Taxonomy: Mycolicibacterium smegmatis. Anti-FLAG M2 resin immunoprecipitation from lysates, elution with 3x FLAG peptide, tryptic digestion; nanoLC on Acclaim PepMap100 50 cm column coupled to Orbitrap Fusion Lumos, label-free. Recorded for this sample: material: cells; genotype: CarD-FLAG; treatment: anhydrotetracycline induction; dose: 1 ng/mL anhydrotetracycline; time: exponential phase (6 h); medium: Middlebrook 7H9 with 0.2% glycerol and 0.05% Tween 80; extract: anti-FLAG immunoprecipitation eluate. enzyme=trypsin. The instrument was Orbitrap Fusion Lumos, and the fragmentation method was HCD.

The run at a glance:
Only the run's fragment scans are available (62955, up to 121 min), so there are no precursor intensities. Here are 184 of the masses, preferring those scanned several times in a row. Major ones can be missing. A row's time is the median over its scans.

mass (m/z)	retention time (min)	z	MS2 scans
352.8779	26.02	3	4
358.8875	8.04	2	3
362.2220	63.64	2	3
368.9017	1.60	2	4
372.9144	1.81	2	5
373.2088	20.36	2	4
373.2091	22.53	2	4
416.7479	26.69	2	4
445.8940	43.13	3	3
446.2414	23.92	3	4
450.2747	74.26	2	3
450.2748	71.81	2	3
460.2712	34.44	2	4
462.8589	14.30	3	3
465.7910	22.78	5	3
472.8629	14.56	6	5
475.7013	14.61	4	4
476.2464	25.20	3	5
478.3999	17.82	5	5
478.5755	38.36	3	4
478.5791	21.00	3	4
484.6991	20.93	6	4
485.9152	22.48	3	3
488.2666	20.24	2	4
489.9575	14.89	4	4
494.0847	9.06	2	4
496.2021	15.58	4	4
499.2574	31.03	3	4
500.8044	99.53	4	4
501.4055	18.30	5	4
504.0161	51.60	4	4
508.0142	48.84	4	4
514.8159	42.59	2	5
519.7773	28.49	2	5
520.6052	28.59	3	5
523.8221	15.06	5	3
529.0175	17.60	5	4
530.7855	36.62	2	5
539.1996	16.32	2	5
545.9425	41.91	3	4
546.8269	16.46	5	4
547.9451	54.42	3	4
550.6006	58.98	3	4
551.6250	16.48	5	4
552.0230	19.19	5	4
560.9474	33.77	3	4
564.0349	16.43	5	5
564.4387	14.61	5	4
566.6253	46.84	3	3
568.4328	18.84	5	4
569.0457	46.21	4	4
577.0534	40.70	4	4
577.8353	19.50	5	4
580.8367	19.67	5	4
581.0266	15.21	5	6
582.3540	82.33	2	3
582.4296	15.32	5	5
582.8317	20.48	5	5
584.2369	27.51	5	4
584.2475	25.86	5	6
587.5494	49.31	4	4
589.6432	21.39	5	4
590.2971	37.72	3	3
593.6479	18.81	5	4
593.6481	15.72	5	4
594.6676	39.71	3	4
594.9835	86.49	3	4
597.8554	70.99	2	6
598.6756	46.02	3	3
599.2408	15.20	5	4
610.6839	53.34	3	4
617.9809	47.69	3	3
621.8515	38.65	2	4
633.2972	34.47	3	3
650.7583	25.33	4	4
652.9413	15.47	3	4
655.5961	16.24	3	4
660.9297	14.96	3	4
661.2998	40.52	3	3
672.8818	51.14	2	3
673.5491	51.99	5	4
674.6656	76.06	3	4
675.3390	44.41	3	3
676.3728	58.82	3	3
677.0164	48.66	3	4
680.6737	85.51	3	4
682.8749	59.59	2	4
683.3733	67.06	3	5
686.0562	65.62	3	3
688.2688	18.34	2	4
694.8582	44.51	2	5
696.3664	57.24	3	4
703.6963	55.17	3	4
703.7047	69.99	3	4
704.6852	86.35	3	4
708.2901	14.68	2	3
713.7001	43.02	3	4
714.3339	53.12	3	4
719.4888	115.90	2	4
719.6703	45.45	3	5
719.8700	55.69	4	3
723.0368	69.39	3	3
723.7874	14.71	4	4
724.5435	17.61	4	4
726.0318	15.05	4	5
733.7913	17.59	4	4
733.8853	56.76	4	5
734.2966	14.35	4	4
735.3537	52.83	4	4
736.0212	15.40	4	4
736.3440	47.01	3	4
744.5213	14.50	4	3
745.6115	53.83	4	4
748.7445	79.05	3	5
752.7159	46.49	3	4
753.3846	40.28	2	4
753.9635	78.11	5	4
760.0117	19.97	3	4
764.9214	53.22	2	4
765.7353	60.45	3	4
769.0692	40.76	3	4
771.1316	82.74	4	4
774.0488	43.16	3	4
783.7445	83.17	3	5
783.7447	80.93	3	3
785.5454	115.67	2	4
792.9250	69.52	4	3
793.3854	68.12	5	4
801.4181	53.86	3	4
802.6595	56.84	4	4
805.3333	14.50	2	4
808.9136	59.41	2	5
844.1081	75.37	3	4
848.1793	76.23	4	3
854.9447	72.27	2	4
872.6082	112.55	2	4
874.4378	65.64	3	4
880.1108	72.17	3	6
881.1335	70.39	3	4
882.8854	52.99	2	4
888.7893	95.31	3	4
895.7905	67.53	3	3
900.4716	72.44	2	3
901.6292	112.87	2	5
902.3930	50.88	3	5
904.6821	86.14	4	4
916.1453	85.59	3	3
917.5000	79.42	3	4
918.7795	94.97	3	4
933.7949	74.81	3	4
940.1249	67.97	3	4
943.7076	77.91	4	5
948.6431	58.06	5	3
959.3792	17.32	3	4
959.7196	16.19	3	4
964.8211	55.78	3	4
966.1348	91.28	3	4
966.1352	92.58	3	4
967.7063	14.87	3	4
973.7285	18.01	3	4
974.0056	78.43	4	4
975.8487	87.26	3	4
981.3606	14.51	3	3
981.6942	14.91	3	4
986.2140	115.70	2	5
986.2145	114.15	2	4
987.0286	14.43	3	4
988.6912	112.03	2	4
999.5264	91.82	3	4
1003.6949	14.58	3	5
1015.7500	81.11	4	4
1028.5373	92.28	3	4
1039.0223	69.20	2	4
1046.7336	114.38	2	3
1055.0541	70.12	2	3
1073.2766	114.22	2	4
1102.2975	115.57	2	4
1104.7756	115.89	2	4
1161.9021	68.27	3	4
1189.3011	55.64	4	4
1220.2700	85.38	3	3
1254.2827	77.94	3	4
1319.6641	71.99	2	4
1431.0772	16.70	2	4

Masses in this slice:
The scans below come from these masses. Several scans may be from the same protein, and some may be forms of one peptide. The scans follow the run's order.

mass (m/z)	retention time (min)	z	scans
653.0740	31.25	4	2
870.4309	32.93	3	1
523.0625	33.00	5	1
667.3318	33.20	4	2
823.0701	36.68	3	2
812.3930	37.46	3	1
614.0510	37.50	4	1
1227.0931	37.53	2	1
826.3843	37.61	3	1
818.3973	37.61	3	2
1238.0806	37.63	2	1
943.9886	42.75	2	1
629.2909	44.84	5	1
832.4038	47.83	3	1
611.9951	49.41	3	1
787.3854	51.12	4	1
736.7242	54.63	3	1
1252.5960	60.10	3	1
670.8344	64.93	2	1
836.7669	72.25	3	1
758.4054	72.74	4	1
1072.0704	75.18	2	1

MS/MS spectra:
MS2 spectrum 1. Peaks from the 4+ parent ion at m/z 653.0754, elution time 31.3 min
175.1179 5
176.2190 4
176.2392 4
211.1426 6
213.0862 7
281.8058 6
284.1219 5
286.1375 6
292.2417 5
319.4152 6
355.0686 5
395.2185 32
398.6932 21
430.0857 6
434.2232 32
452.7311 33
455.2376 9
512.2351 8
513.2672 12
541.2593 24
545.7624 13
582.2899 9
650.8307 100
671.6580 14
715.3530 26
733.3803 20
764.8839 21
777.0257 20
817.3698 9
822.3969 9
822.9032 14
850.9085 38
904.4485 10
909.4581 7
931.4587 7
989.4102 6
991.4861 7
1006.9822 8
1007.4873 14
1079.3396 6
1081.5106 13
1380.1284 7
First choice: PAKTDPADLGDVEPLADDTASQARR
Match confidence: probable
Runners-up: -
Source protein: Uncharacterized protein (MSMEI_5730, I7GFU6)
Interpreted peaks: y12^2+ = 650.8307; y16^2+ = 850.9085; y8^2+ = 452.7311; y7^2+ = 395.2185; y12^3+ = 434.2232; y13^2+ = 715.3530; b11^2+ = 541.2593; y14^2+ = 764.8839; b8^2+ = 398.6932; y15^2+ isotope = 822.9032; b11 = 1081.5106; y10^2+ = 545.7624; b5 = 513.2672; y8 = 904.4485; b9^2+ = 455.2376; y15^2+ = 822.3969; internal PLADD = 512.2351; internal DP = 213.0862; y19-H2O^2+ = 991.4861; b9 = 909.4581; internal DLG = 286.1375; internal PL = 211.1426; internal DPA = 284.1219; y1 = 175.1179

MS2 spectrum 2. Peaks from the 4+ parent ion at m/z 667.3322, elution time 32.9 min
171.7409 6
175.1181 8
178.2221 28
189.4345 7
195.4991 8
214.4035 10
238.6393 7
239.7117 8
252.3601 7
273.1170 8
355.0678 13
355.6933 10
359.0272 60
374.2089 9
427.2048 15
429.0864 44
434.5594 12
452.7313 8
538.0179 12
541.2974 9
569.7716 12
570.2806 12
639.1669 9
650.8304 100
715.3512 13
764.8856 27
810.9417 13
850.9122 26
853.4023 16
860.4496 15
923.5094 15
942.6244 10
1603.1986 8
First choice: (cam)-PAKTDPADLGDVEPLADDTASQARR
Match confidence: outside chance
Runners-up: PAK(cam)TDPADLGDVEPLADDTASQARR - outside chance
Source protein: Uncharacterized protein (MSMEI_5730, I7GFU6), if the peptide is right
Interpreted peaks (best match): y12^2+ = 650.8304; y14^2+ = 764.8856; y16^2+ = 850.9122; b8 = 853.4023; b8^2+ = 427.2048; y13^2+ = 715.3512; b5 = 570.2806; b11^2+ = 569.7716; y8^2+ = 452.7313; y1 = 175.1181

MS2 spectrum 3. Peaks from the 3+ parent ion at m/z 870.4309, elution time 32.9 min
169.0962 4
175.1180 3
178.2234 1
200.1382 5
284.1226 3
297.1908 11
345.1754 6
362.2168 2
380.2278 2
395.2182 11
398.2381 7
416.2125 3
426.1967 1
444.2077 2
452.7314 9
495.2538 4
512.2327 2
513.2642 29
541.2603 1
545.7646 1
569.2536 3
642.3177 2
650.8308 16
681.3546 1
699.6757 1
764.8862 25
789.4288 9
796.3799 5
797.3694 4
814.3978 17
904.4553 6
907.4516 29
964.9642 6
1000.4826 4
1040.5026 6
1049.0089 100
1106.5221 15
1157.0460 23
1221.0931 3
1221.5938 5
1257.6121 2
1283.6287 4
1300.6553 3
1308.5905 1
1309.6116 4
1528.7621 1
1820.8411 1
Same neutral mass as scan 1, at another charge, but 2 min later. The peaks in common include that scan's b11^2+, y1, y7^2+, y8, y8^2+, y10^2+, y12^2+ and y14^2+.
First choice: PAKTDPADLGDVEPLADDTASQARR
Match confidence: secure
Runners-up: -
Source protein: Uncharacterized protein (MSMEI_5730, I7GFU6)
Interpreted peaks: y20^2+ = 1049.0089; b5 = 513.2642; y17^2+ = 907.4516; y14^2+ = 764.8862; y22^2+ = 1157.0460; y23^3+ = 814.3978; y12^2+ = 650.8308; y21^2+ = 1106.5221; y7^2+ = 395.2182; b3 = 297.1908; y7 = 789.4288; y8^2+ = 452.7314; b4 = 398.2381; y8 = 904.4553; y18^2+ = 964.9642; internal KTD = 345.1754; internal AK = 200.1382; y23^2+ isotope = 1221.5938; b8 = 796.3799; b2 = 169.0962; b5-H2O = 495.2538; y12-NH3 = 1283.6287; b13 = 1309.6116; y19^2+ = 1000.4826; y1 = 175.1180; y12 = 1300.6553; internal PADLGD = 569.2536; y23^2+ = 1221.0931; internal DPA = 284.1226; internal AKTD = 416.2125; b4-H2O = 380.2278; internal PLADD = 512.2327; y12-NH3^2+ = 642.3177; b11^2+ = 541.2603; b7 = 681.3546; y14 = 1528.7621; b18 = 1820.8411; y10^2+ = 545.7646

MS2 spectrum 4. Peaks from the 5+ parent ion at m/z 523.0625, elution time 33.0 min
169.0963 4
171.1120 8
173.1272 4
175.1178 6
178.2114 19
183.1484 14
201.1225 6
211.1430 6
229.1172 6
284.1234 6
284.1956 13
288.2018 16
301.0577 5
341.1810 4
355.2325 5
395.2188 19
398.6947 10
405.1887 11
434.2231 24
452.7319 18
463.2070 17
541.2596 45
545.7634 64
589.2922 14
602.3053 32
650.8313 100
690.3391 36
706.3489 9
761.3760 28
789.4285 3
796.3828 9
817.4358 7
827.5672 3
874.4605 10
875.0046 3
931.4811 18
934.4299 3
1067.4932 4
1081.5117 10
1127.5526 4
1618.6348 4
First choice: PAKTDPADLGDVEPLADDTASQARR selected as M+2
Match confidence: probable
Runners-up: -
Source protein: Uncharacterized protein (MSMEI_5730, I7GFU6)
Interpreted peaks: y12^2+ = 650.8313; y10^2+ = 545.7634; b11^2+ = 541.2596; y11^2+ = 602.3053; y12^3+ = 434.2231; y7^2+ = 395.2188; y8^2+ = 452.7319; internal PL-CO = 183.1484; b8^2+ = 398.6947; b11 = 1081.5117; y13-H2O^2+ = 706.3489; b8 = 796.3828; internal LG = 171.1120; internal DL-CO = 201.1225; y1 = 175.1178; internal PL = 211.1430; internal DPA = 284.1234; internal DL = 229.1172; b2 = 169.0963; b7^2+ = 341.1810; y7 = 789.4285

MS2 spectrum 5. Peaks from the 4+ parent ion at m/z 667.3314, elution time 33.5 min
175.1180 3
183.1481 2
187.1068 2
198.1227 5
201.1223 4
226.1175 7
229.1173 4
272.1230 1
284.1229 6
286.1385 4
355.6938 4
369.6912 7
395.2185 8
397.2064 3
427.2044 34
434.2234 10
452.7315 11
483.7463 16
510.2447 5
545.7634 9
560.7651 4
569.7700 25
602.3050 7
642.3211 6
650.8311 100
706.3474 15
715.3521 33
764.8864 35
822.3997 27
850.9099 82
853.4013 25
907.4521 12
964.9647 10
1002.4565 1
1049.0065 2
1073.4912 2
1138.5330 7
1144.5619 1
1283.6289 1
Against scan 1, this peptide measures about 57.02 Da heavier. Shared peaks include that scan's y8^2+, y10^2+, y12^2+, y12^3+, y13^2+, y14^2+, y15^2+ and y16^2+. Moved by the same mass, divided by the ion's charge: that scan's b8^2+ to 427.2044, b9^2+ to 483.7463, b11 to 1138.5330, b11^2+ to 569.7700.
First choice: (cam)-PAKTDPADLGDVEPLADDTASQARR
Match confidence: favoured
Runners-up: -
Source protein: Uncharacterized protein (MSMEI_5730, I7GFU6), if the peptide is right
Interpreted peaks: y12^2+ = 650.8311; y16^2+ = 850.9099; y14^2+ = 764.8864; b8^2+ = 427.2044; y13^2+ = 715.3521; y15^2+ = 822.3997; b11^2+ = 569.7700; b8 = 853.4013; b9^2+ = 483.7463; y13-H2O^2+ = 706.3474; y17^2+ = 907.4521; y8^2+ = 452.7315; y18^2+ = 964.9647; y12^3+ = 434.2234; y10^2+ = 545.7634; y7^2+ = 395.2185; b2 = 226.1175; b11 = 1138.5330; b7^2+ = 369.6912; y11^2+ = 602.3050; y12-NH3^2+ = 642.3211; internal DPA = 284.1229; a2 = 198.1227; y9^2+ = 510.2447; internal DLG = 286.1385; internal DL-CO = 201.1223; internal DL = 229.1173; b11-H2O^2+ = 560.7651; internal PADL = 397.2064; y1 = 175.1180; y10-NH3 = 1073.4912; y20^2+ = 1049.0065; internal GDV = 272.1230; y12-NH3 = 1283.6289; y9-NH3 = 1002.4565

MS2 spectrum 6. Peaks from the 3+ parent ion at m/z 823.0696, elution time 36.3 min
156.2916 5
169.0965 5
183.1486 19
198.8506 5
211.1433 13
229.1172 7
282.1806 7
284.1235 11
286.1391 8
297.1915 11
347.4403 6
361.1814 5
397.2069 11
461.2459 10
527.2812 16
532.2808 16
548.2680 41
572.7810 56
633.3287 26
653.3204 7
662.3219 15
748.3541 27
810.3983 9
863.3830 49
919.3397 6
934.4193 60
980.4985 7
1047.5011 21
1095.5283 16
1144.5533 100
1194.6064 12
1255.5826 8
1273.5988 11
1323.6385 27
First choice: unknown

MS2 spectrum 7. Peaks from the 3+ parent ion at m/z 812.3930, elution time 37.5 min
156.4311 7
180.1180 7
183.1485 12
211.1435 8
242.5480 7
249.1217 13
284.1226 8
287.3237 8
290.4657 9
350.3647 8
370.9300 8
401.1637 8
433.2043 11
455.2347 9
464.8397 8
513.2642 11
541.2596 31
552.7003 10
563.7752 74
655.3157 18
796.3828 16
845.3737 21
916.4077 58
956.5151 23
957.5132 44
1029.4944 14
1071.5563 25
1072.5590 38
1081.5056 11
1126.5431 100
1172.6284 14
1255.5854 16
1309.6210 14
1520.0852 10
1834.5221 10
First choice: PAKTDPADLGDVEPLADDTAS(-h2o)QAR
Match confidence: outside chance
Runners-up: PAKTDPADLGDVEPLAD(-h2o)DTASQAR - outside chance; PAKTDPADLGDVEPLADD(-h2o)TASQAR - outside chance; PAKTDPADLGDVEPLADDT(-h2o)ASQAR - outside chance
Source protein: Uncharacterized protein (MSMEI_5730, I7GFU6), if the peptide is right
Interpreted peaks (best match): y11 = 1126.5431; y11^2+ = 563.7752; y9 = 916.4077; b11^2+ = 541.2596; y8 = 845.3737; b13^2+ = 655.3157; y12 = 1255.5854; b8 = 796.3828; b13 = 1309.6210; y10 = 1029.4944; internal PL-CO = 183.1485; b5 = 513.2642; b11 = 1081.5056; b9^2+ = 455.2347; internal DLGD = 401.1637; internal DPA = 284.1226; internal PL = 211.1435

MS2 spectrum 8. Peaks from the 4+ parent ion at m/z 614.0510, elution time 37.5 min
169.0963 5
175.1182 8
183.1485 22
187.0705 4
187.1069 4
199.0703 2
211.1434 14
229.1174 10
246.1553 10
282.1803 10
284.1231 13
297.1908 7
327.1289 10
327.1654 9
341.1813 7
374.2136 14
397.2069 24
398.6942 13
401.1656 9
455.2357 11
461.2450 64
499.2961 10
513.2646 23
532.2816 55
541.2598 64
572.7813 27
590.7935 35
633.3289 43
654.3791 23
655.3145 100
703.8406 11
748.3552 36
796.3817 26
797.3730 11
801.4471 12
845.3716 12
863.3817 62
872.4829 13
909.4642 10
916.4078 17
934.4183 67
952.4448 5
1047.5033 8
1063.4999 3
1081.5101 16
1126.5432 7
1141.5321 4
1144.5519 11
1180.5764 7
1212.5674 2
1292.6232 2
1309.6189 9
Relative to scan 3, this peptide measures about 156.10 Da lighter. Shared peaks include that scan's b2, b3, b5, b8, b11^2+, b13 and y1. Shifted by that mass, divided by the ion's charge: scan 3's y7 to 633.3289 (y6 here), y8 to 748.3552 (y7 here), y12 to 1144.5519 (y11 here), y12^2+ to 572.7813 (y11^2+ here).
First choice: PAKTDPADLGDVEPLADDTASQAR
Match confidence: secure
Runners-up: -
Source protein: Uncharacterized protein (MSMEI_5730, I7GFU6)
Interpreted peaks: b13^2+ = 655.3145; y9 = 934.4183; y4 = 461.2450; b11^2+ = 541.2598; y8 = 863.3817; y5 = 532.2816; y6 = 633.3289; y7 = 748.3552; b12^2+ = 590.7935; y11^2+ = 572.7813; b8 = 796.3817; internal PADL = 397.2069; b5 = 513.2646; internal PL-CO = 183.1485; y9-H2O = 916.4078; b11 = 1081.5101; y3 = 374.2136; internal PL = 211.1434; internal DPA = 284.1231; b8^2+ = 398.6942; y8-H2O = 845.3716; b14^2+ = 703.8406; y11 = 1144.5519; b9^2+ = 455.2357; b9 = 909.4642; internal DL = 229.1174; y2 = 246.1553; internal PLA = 282.1803; internal DLGD = 401.1656; b13 = 1309.6189; y10 = 1047.5033; y1 = 175.1182; b7^2+ = 341.1813; y11-H2O = 1126.5432; b12 = 1180.5764; b3 = 297.1908; b19-H2O^2+ = 952.4448; b2 = 169.0963; internal AD = 187.0705; b11-H2O = 1063.4999

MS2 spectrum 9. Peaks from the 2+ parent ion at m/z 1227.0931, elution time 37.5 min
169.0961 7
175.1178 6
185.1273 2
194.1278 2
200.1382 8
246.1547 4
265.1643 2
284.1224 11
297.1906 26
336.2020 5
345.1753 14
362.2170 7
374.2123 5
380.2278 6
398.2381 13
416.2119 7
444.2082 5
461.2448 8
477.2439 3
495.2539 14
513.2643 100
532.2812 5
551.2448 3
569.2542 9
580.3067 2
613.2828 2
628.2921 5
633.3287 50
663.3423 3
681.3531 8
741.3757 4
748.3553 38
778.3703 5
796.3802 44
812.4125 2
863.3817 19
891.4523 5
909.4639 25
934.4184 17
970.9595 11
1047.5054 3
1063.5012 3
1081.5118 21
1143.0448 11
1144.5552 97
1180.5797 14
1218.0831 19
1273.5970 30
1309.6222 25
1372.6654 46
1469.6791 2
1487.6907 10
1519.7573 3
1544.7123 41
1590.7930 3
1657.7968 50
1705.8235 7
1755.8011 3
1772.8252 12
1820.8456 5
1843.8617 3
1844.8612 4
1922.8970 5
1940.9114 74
Same neutral mass as scan 8, in a different charge state and at about the same time. Recurring here: that scan's y4, y5, y6, y7, y8, y9, y10 and y11.
First choice: PAKTDPADLGDVEPLADDTASQAR
Match confidence: secure
Runners-up: -
Source protein: Uncharacterized protein (MSMEI_5730, I7GFU6)
Interpreted peaks: b5 = 513.2643; y11 = 1144.5552; y19 = 1940.9114; y6 = 633.3287; y16 = 1657.7968; y13 = 1372.6654; b8 = 796.3802; y15 = 1544.7123; y7 = 748.3553; y12 = 1273.5970; b3 = 297.1906; b13 = 1309.6222; b9 = 909.4639; b11 = 1081.5118; parent-H2O^2+ = 1218.0831; y8 = 863.3817; y9 = 934.4184; internal KTD = 345.1753; b5-H2O = 495.2539; b12 = 1180.5797; b4 = 398.2381; y17 = 1772.8252; internal DPA = 284.1224; y22^2+ = 1143.0448; y19^2+ = 970.9595; y14 = 1487.6907; internal PADLGD = 569.2542; internal AK = 200.1382; y4 = 461.2448; b7 = 681.3531; internal AKTD = 416.2119; b17 = 1705.8235; b2 = 169.0961; y1 = 175.1178; b4-H2O = 380.2278; b8-H2O = 778.3703; b9-H2O = 891.4523; y5 = 532.2812; y3 = 374.2123; b18 = 1820.8456; y12-H2O^2+ = 628.2921; y19-H2O = 1922.8970; y18 isotope = 1844.8612; y2 = 246.1547; b11-H2O = 1063.5012; b16 = 1590.7930; b15 = 1519.7573; y18 = 1843.8617; y10 = 1047.5054; b7-H2O = 663.3423; y17-NH3 = 1755.8011; internal PLADDT = 613.2828; y14-H2O = 1469.6791; internal LA = 185.1273

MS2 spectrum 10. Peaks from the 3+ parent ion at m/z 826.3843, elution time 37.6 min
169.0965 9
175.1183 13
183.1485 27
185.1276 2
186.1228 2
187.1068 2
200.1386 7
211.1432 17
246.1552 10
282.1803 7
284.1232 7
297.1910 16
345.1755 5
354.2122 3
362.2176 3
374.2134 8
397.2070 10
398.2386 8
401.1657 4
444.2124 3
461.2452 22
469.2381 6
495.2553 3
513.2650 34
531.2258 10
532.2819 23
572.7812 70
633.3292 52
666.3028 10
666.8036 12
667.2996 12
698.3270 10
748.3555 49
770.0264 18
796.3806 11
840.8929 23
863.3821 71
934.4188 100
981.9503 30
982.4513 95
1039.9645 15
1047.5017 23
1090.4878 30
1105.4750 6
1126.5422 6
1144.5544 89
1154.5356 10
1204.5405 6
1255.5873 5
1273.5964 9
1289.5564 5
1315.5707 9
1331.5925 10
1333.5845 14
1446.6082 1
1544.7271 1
Compared with scan 8, this peptide measures about 23.96 Da heavier. The peaks in common include that scan's y5, y6, y7, y8, y9, y10, y11 and y11^2+. Moved by the same mass, divided by the ion's charge: that scan's b11 to 1105.4750, b12 to 1204.5405, b13 to 1333.5845, b13^2+ to 667.2996.
First choice: PAKTDPADLGDVEPLADDTASQAR and an aluminium ion in place of three protons (+23.958 Da), position not fixed by the fragments
Match confidence: probable
Runners-up: -
Source protein: Uncharacterized protein (MSMEI_5730, I7GFU6)
Interpreted peaks: y9 = 934.4188; y11 = 1144.5544; y8 = 863.3821; y11^2+ = 572.7812; y6 = 633.3292; y7 = 748.3555; b5 = 513.2650; internal PL-CO = 183.1485; y5 = 532.2819; y10 = 1047.5017; y4 = 461.2452; internal PL = 211.1432; b3 = 297.1910; b13 = 1333.5845; y1 = 175.1183; b13^2+ = 667.2996; internal PLAD = 397.2070; y2 = 246.1552; y12 = 1273.5964; b2 = 169.0965; b13-H2O = 1315.5707; b4 = 398.2386; y3 = 374.2134; internal PLA = 282.1803; internal DPA = 284.1232; internal AK = 200.1386; b12 = 1204.5405; y11-H2O = 1126.5422; b11 = 1105.4750; y12-H2O = 1255.5873; internal KTD = 345.1755; internal GDVE = 401.1657; b5-H2O = 495.2553; internal LA = 185.1276

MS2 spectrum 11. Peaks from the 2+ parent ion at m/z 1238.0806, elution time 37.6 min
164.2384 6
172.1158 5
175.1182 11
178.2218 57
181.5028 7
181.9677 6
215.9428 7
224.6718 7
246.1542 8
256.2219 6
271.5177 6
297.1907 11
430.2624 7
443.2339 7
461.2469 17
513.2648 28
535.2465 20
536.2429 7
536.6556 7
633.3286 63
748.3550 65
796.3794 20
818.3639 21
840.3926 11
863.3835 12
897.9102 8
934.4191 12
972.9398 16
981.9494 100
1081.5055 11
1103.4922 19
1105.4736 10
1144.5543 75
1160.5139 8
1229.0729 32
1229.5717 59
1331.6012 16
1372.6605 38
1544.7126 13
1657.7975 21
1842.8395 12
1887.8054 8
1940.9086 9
Against scan 8, this peptide measures about 21.97 Da heavier. Recurring here: scan 8's y1, y2, y4, y6, y7, y8, y9 and y11. Moved by the same mass: scan 8's b5 to 535.2465, b8 to 818.3639, b11 to 1103.4922, b13 to 1331.6012.
First choice: PAKTDPADLGDVEPLADDTASQAR with a sodium ion in place of a proton (+21.982 Da); the site is not settled
Match confidence: probable
Runners-up: -
Source protein: Uncharacterized protein (MSMEI_5730, I7GFU6)
Interpreted peaks: y11 = 1144.5543; y7 = 748.3550; y6 = 633.3286; parent-NH3^2+ = 1229.5717; y13 = 1372.6605; parent-H2O^2+ = 1229.0729; b8 = 818.3639; y16 = 1657.7975; b5 = 535.2465; b11 = 1103.4922; y4 = 461.2469; b13 = 1331.6012; y15 = 1544.7126; y9 = 934.4191; y8 = 863.3835; b18 = 1842.8395; y1 = 175.1182; b3 = 297.1907; y19 = 1940.9086; y2 = 246.1542; y4-H2O = 443.2339

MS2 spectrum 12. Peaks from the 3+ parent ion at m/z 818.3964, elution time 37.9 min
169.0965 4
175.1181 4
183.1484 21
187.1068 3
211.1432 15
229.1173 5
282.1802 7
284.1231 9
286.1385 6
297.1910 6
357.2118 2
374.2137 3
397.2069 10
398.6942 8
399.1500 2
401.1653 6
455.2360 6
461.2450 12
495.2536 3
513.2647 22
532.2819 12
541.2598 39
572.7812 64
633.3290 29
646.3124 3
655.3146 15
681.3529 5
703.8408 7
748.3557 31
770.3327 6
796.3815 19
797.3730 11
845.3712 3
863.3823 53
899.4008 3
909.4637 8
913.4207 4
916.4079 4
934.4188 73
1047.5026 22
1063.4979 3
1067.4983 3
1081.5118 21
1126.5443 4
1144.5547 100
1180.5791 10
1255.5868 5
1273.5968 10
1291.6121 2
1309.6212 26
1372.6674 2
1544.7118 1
The same neutral mass as scan 9, in a different charge state and at about the same time. Recurring here: that scan's y7, y8, y9, y10, y11, y12, y13 and y15.
First choice: PAKTDPADLGDVEPLADDTASQAR
Match confidence: secure
Runners-up: -
Source protein: Uncharacterized protein (MSMEI_5730, I7GFU6)
Interpreted peaks: y11 = 1144.5547; y9 = 934.4188; y11^2+ = 572.7812; y8 = 863.3823; b11^2+ = 541.2598; y7 = 748.3557; y6 = 633.3290; b13 = 1309.6212; b5 = 513.2647; y10 = 1047.5026; b11 = 1081.5118; internal PL-CO = 183.1484; b8 = 796.3815; b13^2+ = 655.3146; internal PL = 211.1432; y5 = 532.2819; y4 = 461.2450; y12 = 1273.5968; b12 = 1180.5791; internal PADL = 397.2069; internal DPA = 284.1231; b8^2+ = 398.6942; b9 = 909.4637; b14^2+ = 703.8408; internal PLA = 282.1802; b3 = 297.1910; internal DLGD = 401.1653; internal DLG = 286.1385; b9^2+ = 455.2360; b7 = 681.3529; internal DL = 229.1173; y12-H2O = 1255.5868; y18-H2O^2+ = 913.4207; y11-H2O = 1126.5443; y9-H2O = 916.4079; b2 = 169.0965; y1 = 175.1181; y3 = 374.2137; b13-H2O^2+ = 646.3124; b5-H2O = 495.2536; b11-H2O = 1063.4979; y8-H2O = 845.3712; b13-H2O = 1291.6121; internal DPAD = 399.1500; y13 = 1372.6674; y15 = 1544.7118

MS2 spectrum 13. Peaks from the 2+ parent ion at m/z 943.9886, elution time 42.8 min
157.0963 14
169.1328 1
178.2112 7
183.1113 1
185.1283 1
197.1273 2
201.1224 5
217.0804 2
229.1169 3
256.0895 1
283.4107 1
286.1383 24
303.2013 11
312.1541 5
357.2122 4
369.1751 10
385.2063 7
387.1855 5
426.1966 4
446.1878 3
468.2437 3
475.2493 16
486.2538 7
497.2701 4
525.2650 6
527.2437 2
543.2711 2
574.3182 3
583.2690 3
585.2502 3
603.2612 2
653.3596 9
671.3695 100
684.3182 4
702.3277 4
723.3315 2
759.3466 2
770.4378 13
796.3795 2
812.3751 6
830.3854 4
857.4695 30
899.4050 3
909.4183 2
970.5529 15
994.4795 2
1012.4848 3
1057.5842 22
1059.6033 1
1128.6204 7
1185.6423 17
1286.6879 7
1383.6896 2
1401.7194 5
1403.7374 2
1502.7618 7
First choice: GVEVTDTGASISVPVGDGVK
Match confidence: secure
Runners-up: -
Source protein: ATP synthase subunit beta (atpD, A0R200)
Interpreted peaks: y7 = 671.3695; y9 = 857.4695; b3 = 286.1383; y11 = 1057.5842; y13 = 1185.6423; y5 = 475.2493; y10 = 970.5529; b2 = 157.0963; y8 = 770.4378; y3 = 303.2013; internal PVGD = 369.1751; y7-H2O = 653.3596; y12 = 1128.6204; y14 = 1286.6879; b4 = 385.2063; b5 = 486.2538; y16 = 1502.7618; b9-H2O = 812.3751; internal PVGDGV = 525.2650; y15 = 1401.7194; internal VT = 201.1224; a4 = 357.2122; b7-H2O = 684.3182; b7 = 702.3277; b9 = 830.3854; internal PVGDG = 426.1966; b6-H2O = 583.2690; internal VE = 229.1169; b5-H2O = 468.2437; b10-H2O = 899.4050; b11-H2O = 1012.4848; y6 = 574.3182; internal TD = 217.0804; b8 = 759.3466; internal VP = 197.1273; internal VP-CO = 169.1328; internal VT-H2O = 183.1113

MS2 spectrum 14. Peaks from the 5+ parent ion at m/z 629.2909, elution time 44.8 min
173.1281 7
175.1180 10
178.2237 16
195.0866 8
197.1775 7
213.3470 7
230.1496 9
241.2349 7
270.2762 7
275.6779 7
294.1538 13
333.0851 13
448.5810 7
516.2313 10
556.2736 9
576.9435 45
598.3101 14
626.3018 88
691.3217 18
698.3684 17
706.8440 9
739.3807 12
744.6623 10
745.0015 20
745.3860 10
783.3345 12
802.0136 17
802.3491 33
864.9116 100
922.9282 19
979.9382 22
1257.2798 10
First choice: GHVFNALGDC(cam)LDDPGYGKDFEHWSIHR
Match confidence: probable
Runners-up: -
Source protein: ATP synthase subunit beta (atpD, A0R200)
Interpreted peaks: y14^2+ = 864.9116; b6 = 626.3018; y14^3+ = 576.9435; y20^3+ isotope = 802.3491; y16^2+ = 979.9382; y18^3+ isotope = 745.0015; y17^3+ = 691.3217; y20^3+ = 802.0136; y5 = 698.3684; a6 = 598.3101; b3 = 294.1538; internal GDC(cam) = 333.0851; b7 = 739.3807; y18^3+ = 744.6623; y1 = 175.1180; y8^2+ = 556.2736; b2 = 195.0866

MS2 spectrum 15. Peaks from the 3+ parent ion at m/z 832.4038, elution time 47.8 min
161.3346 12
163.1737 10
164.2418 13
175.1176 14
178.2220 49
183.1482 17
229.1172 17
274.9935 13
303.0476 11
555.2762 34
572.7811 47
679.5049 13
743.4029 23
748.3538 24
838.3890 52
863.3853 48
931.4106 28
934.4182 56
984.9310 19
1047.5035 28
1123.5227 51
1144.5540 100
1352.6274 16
Relative to scan 8, this peptide measures about 42.01 Da heavier. The peaks in common include scan 8's y1, y7, y8, y9, y10, y11 and y11^2+. Shifted by that mass: scan 8's b5 to 555.2762, b8 to 838.3890, b11 to 1123.5227.
First choice: (ac)-PAKTDPADLGDVEPLADDTASQAR
Match confidence: probable
Runners-up: PAK(ac)TDPADLGDVEPLADDTASQAR - outside chance
Source protein: Uncharacterized protein (MSMEI_5730, I7GFU6)
Interpreted peaks (best match): y11 = 1144.5540; y9 = 934.4182; b8 = 838.3890; b11 = 1123.5227; y8 = 863.3853; y11^2+ = 572.7811; b5 = 555.2762; y10 = 1047.5035; y7 = 748.3538; internal DL = 229.1172; y1 = 175.1176

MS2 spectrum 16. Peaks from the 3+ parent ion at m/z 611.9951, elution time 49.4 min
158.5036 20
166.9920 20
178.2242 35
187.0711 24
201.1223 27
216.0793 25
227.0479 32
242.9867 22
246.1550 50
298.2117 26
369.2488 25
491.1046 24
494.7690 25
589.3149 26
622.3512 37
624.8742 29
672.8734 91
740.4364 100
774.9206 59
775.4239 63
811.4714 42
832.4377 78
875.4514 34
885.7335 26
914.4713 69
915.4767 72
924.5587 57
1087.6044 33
First choice: EGVGFTGVVLTKLDGDAR
Match confidence: probable
Runners-up: -
Source protein: Signal recognition particle protein (ffh, A0QV32)
Interpreted peaks: y13^2+ = 672.8734; y15^2+ isotope = 775.4239; y15^2+ = 774.9206; y2 = 246.1550; y12^2+ = 622.3512; y8 = 875.4514; y10 = 1087.6044; y9^2+ = 494.7690; internal GVVL = 369.2488; b2 = 187.0711

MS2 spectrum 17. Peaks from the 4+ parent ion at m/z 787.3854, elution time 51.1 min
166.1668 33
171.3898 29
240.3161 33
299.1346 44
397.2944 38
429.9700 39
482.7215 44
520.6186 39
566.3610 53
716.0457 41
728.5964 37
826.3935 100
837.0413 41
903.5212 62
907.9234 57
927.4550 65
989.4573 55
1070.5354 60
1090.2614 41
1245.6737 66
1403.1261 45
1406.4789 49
First choice: not identified

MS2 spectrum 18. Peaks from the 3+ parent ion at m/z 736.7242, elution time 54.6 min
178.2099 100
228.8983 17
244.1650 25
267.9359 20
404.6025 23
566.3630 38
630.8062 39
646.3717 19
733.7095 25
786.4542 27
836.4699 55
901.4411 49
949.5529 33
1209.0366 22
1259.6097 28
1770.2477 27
First choice: VRNPLGAAGLPGGFPDLSNMPK
Match confidence: uncertain
Runners-up: -
Source protein: Signal recognition particle protein (ffh, A0QV32), if the peptide is right
Interpreted peaks: b9 = 836.4699; y8 = 901.4411; b10 = 949.5529; y12 = 1259.6097; y2 = 244.1650

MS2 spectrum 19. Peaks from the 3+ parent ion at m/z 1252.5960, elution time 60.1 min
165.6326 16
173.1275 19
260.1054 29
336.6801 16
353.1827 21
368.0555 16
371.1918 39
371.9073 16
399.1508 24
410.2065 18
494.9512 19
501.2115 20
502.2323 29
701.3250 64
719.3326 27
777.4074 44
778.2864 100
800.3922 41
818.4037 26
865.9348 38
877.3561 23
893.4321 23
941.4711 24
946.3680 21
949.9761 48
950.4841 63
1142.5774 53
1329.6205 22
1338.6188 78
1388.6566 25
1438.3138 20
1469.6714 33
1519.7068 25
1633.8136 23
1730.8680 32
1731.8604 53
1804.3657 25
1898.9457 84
First choice: SITSMQAVYVPADDYTDPAPATTFAHLDATTELSR
Match confidence: uncertain
Runners-up: -
Source protein: ATP synthase subunit beta (atpD, A0R200), if the peptide is right
Interpreted peaks: y18 = 1898.9457; y25^2+ = 1338.6188; b7-H2O = 701.3250; y18^2+ isotope = 950.4841; y10 = 1142.5774; y16 isotope = 1731.8604; y18^2+ = 949.9761; y7 = 777.4074; b8-H2O = 800.3922; b4-H2O = 371.1918; y16^2+ = 865.9348; y27^2+ = 1469.6714; y16 = 1730.8680; b5-H2O = 502.2323; internal MQ = 260.1054; b7 = 719.3326; b8 = 818.4037; internal PADD = 399.1508; y18-NH3^2+ = 941.4711; y15 = 1633.8136; y25-H2O^2+ = 1329.6205; a2 = 173.1275

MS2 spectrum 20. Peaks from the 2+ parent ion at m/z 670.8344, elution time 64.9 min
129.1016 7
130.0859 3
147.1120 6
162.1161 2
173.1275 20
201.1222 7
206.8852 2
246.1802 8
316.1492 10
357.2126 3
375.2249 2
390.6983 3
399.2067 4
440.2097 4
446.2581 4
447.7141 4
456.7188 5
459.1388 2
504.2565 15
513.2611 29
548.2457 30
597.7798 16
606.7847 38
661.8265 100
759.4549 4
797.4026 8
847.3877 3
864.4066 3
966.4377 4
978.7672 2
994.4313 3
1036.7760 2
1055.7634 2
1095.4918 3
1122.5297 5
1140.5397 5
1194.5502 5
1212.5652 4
First choice: ADTYESVTVEVK
Match confidence: probable
Runners-up: -
Source protein: Delta3,5-delta2,4-dienoyl-CoA isomerase (MSMEG_6353, A0R5Y0)
Interpreted peaks: parent-H2O^2+ = 661.8265; internal ESV = 316.1492; y2 = 246.1802; y1-H2O = 129.1016; y1 = 147.1120; b11 = 1194.5502; b9 = 966.4377; y1-NH3 = 130.0859; y3-H2O = 357.2126; b10 = 1095.4918; y3 = 375.2249

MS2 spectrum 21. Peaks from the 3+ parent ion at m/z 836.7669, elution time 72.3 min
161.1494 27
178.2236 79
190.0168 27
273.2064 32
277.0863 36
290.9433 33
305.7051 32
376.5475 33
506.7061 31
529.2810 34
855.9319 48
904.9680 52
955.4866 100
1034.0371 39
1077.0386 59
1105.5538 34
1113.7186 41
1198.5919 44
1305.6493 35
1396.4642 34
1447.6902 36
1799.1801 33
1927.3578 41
First choice: IANGSGVTVSEVNQLVDRFFEAR
Match confidence: uncertain
Runners-up: -
Source protein: Signal recognition particle protein (ffh, A0QV32), if the peptide is right
Interpreted peaks: y16^2+ = 955.4866; y19^2+ = 1077.0386; y15^2+ = 904.9680; y20^2+ = 1105.5538

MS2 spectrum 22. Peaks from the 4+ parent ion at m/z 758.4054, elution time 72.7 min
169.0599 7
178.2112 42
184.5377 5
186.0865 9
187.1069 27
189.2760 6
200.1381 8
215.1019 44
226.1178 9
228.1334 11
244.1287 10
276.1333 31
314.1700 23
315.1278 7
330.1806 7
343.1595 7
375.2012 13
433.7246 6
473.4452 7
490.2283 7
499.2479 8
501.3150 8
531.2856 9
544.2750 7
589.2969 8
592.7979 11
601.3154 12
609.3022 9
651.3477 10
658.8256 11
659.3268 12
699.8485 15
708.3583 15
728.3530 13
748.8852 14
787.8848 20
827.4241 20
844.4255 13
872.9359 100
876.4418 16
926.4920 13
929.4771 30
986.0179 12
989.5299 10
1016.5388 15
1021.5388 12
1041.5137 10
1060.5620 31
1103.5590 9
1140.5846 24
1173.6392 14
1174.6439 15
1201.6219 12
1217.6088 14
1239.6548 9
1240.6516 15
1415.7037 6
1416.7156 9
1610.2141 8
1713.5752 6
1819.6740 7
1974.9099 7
First choice: YKDLQDIIAILGIDELSEEDKQLVNR
Match confidence: probable
Runners-up: -
Source protein: ATP synthase subunit beta (atpD, A0R200)
Interpreted peaks: y15^2+ = 872.9359; b9 = 1060.5620; y16^2+ = 929.4771; y13^2+ = 787.8848; b7 = 876.4418; b10 isotope = 1174.6439; y10 = 1217.6088; b10 = 1173.6392; y14^2+ = 844.4255; y17^2+ = 986.0179; y18^2+ = 1021.5388; b21^2+ = 1201.6219; b8 = 989.5299; y10^2+ = 609.3022; y4 = 501.3150

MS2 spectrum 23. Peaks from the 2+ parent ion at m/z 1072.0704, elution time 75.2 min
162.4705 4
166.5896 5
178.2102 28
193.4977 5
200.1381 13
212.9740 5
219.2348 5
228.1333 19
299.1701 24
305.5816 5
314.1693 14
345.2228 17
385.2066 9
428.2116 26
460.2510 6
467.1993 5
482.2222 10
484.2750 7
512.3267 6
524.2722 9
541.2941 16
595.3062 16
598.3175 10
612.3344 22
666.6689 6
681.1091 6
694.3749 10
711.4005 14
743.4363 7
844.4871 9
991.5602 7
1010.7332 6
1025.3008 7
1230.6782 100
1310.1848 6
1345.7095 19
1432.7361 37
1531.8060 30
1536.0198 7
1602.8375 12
First choice: NLAELAVSDPAAFTALVDVAR
Match confidence: secure
Runners-up: -
Source protein: Large ribosomal subunit protein bL20 (rplT, A0QYU6)
Interpreted peaks: y12 = 1230.6782; y14 = 1432.7361; y15 = 1531.8060; b4 = 428.2116; b3 = 299.1701; b6 = 612.3344; y13 = 1345.7095; b2 = 228.1333; y3 = 345.2228; b6-NH3 = 595.3062; b5 = 541.2941; b7 = 711.4005; internal LAE = 314.1693; a2 = 200.1381; y16 = 1602.8375; b7-NH3 = 694.3749; y8 = 844.4871; internal AELA = 385.2066; b5-NH3 = 524.2722; y9 = 991.5602; y7 = 743.4363; y4 = 460.2510

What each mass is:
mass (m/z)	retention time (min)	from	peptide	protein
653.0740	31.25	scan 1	PAKTDPADLGDVEPLADDTASQARR	Uncharacterized protein (I7GFU6)
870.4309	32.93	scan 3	PAKTDPADLGDVEPLADDTASQARR	Uncharacterized protein (I7GFU6)
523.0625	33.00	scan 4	PAKTDPADLGDVEPLADDTASQARR selected as M+2	Uncharacterized protein (I7GFU6)
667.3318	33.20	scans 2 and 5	(cam)-PAKTDPADLGDVEPLADDTASQARR (uncertain)	Uncharacterized protein (I7GFU6), if the peptide is right
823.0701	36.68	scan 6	no label	-
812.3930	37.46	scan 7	PAKTDPADLGDVEPLADDTAS(-h2o)QAR (only a guess)	Uncharacterized protein (I7GFU6), if the peptide is right
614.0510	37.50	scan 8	PAKTDPADLGDVEPLADDTASQAR	Uncharacterized protein (I7GFU6)
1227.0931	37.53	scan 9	PAKTDPADLGDVEPLADDTASQAR	Uncharacterized protein (I7GFU6)
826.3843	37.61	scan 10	PAKTDPADLGDVEPLADDTASQAR and an aluminium ion in place of three protons (+23.958 Da), position not fixed by the fragments	Uncharacterized protein (I7GFU6)
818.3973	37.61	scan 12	PAKTDPADLGDVEPLADDTASQAR	Uncharacterized protein (I7GFU6)
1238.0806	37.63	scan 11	PAKTDPADLGDVEPLADDTASQAR plus a sodium ion in place of a proton (+21.982 Da), site not determined	Uncharacterized protein (I7GFU6)
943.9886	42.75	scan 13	GVEVTDTGASISVPVGDGVK	atpD
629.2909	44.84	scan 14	GHVFNALGDC(cam)LDDPGYGKDFEHWSIHR	atpD
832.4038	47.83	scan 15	(ac)-PAKTDPADLGDVEPLADDTASQAR (site uncertain)	Uncharacterized protein (I7GFU6)
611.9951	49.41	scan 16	EGVGFTGVVLTKLDGDAR	ffh
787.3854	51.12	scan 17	no label	-
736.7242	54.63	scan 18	VRNPLGAAGLPGGFPDLSNMPK (uncertain)	ffh, if the peptide is right
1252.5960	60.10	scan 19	SITSMQAVYVPADDYTDPAPATTFAHLDATTELSR (uncertain)	atpD, if the peptide is right
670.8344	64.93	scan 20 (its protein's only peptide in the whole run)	ADTYESVTVEVK	Delta3,5-delta2,4-dienoyl-CoA isomerase (A0R5Y0) (rests on one peptide)
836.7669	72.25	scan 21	IANGSGVTVSEVNQLVDRFFEAR (uncertain)	ffh, if the peptide is right
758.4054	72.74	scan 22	YKDLQDIIAILGIDELSEEDKQLVNR	atpD
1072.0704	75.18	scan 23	NLAELAVSDPAAFTALVDVAR	rplT

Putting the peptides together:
- Scans 1, 3, 4, 8, 9, 10, 11, 12 and 15: 2 peptides of Uncharacterized protein (MSMEI_5730, I7GFU6). These scans cover residues 2-26 of its 54 residues. Scans 2, 5 and 7 may belong here too.
- Scans 13, 14 and 22: 3 peptides of ATP synthase subunit beta (atpD, A0R200). These scans cover residues 76-122 and 379-404 of its 475 residues. Scan 19 may belong here too.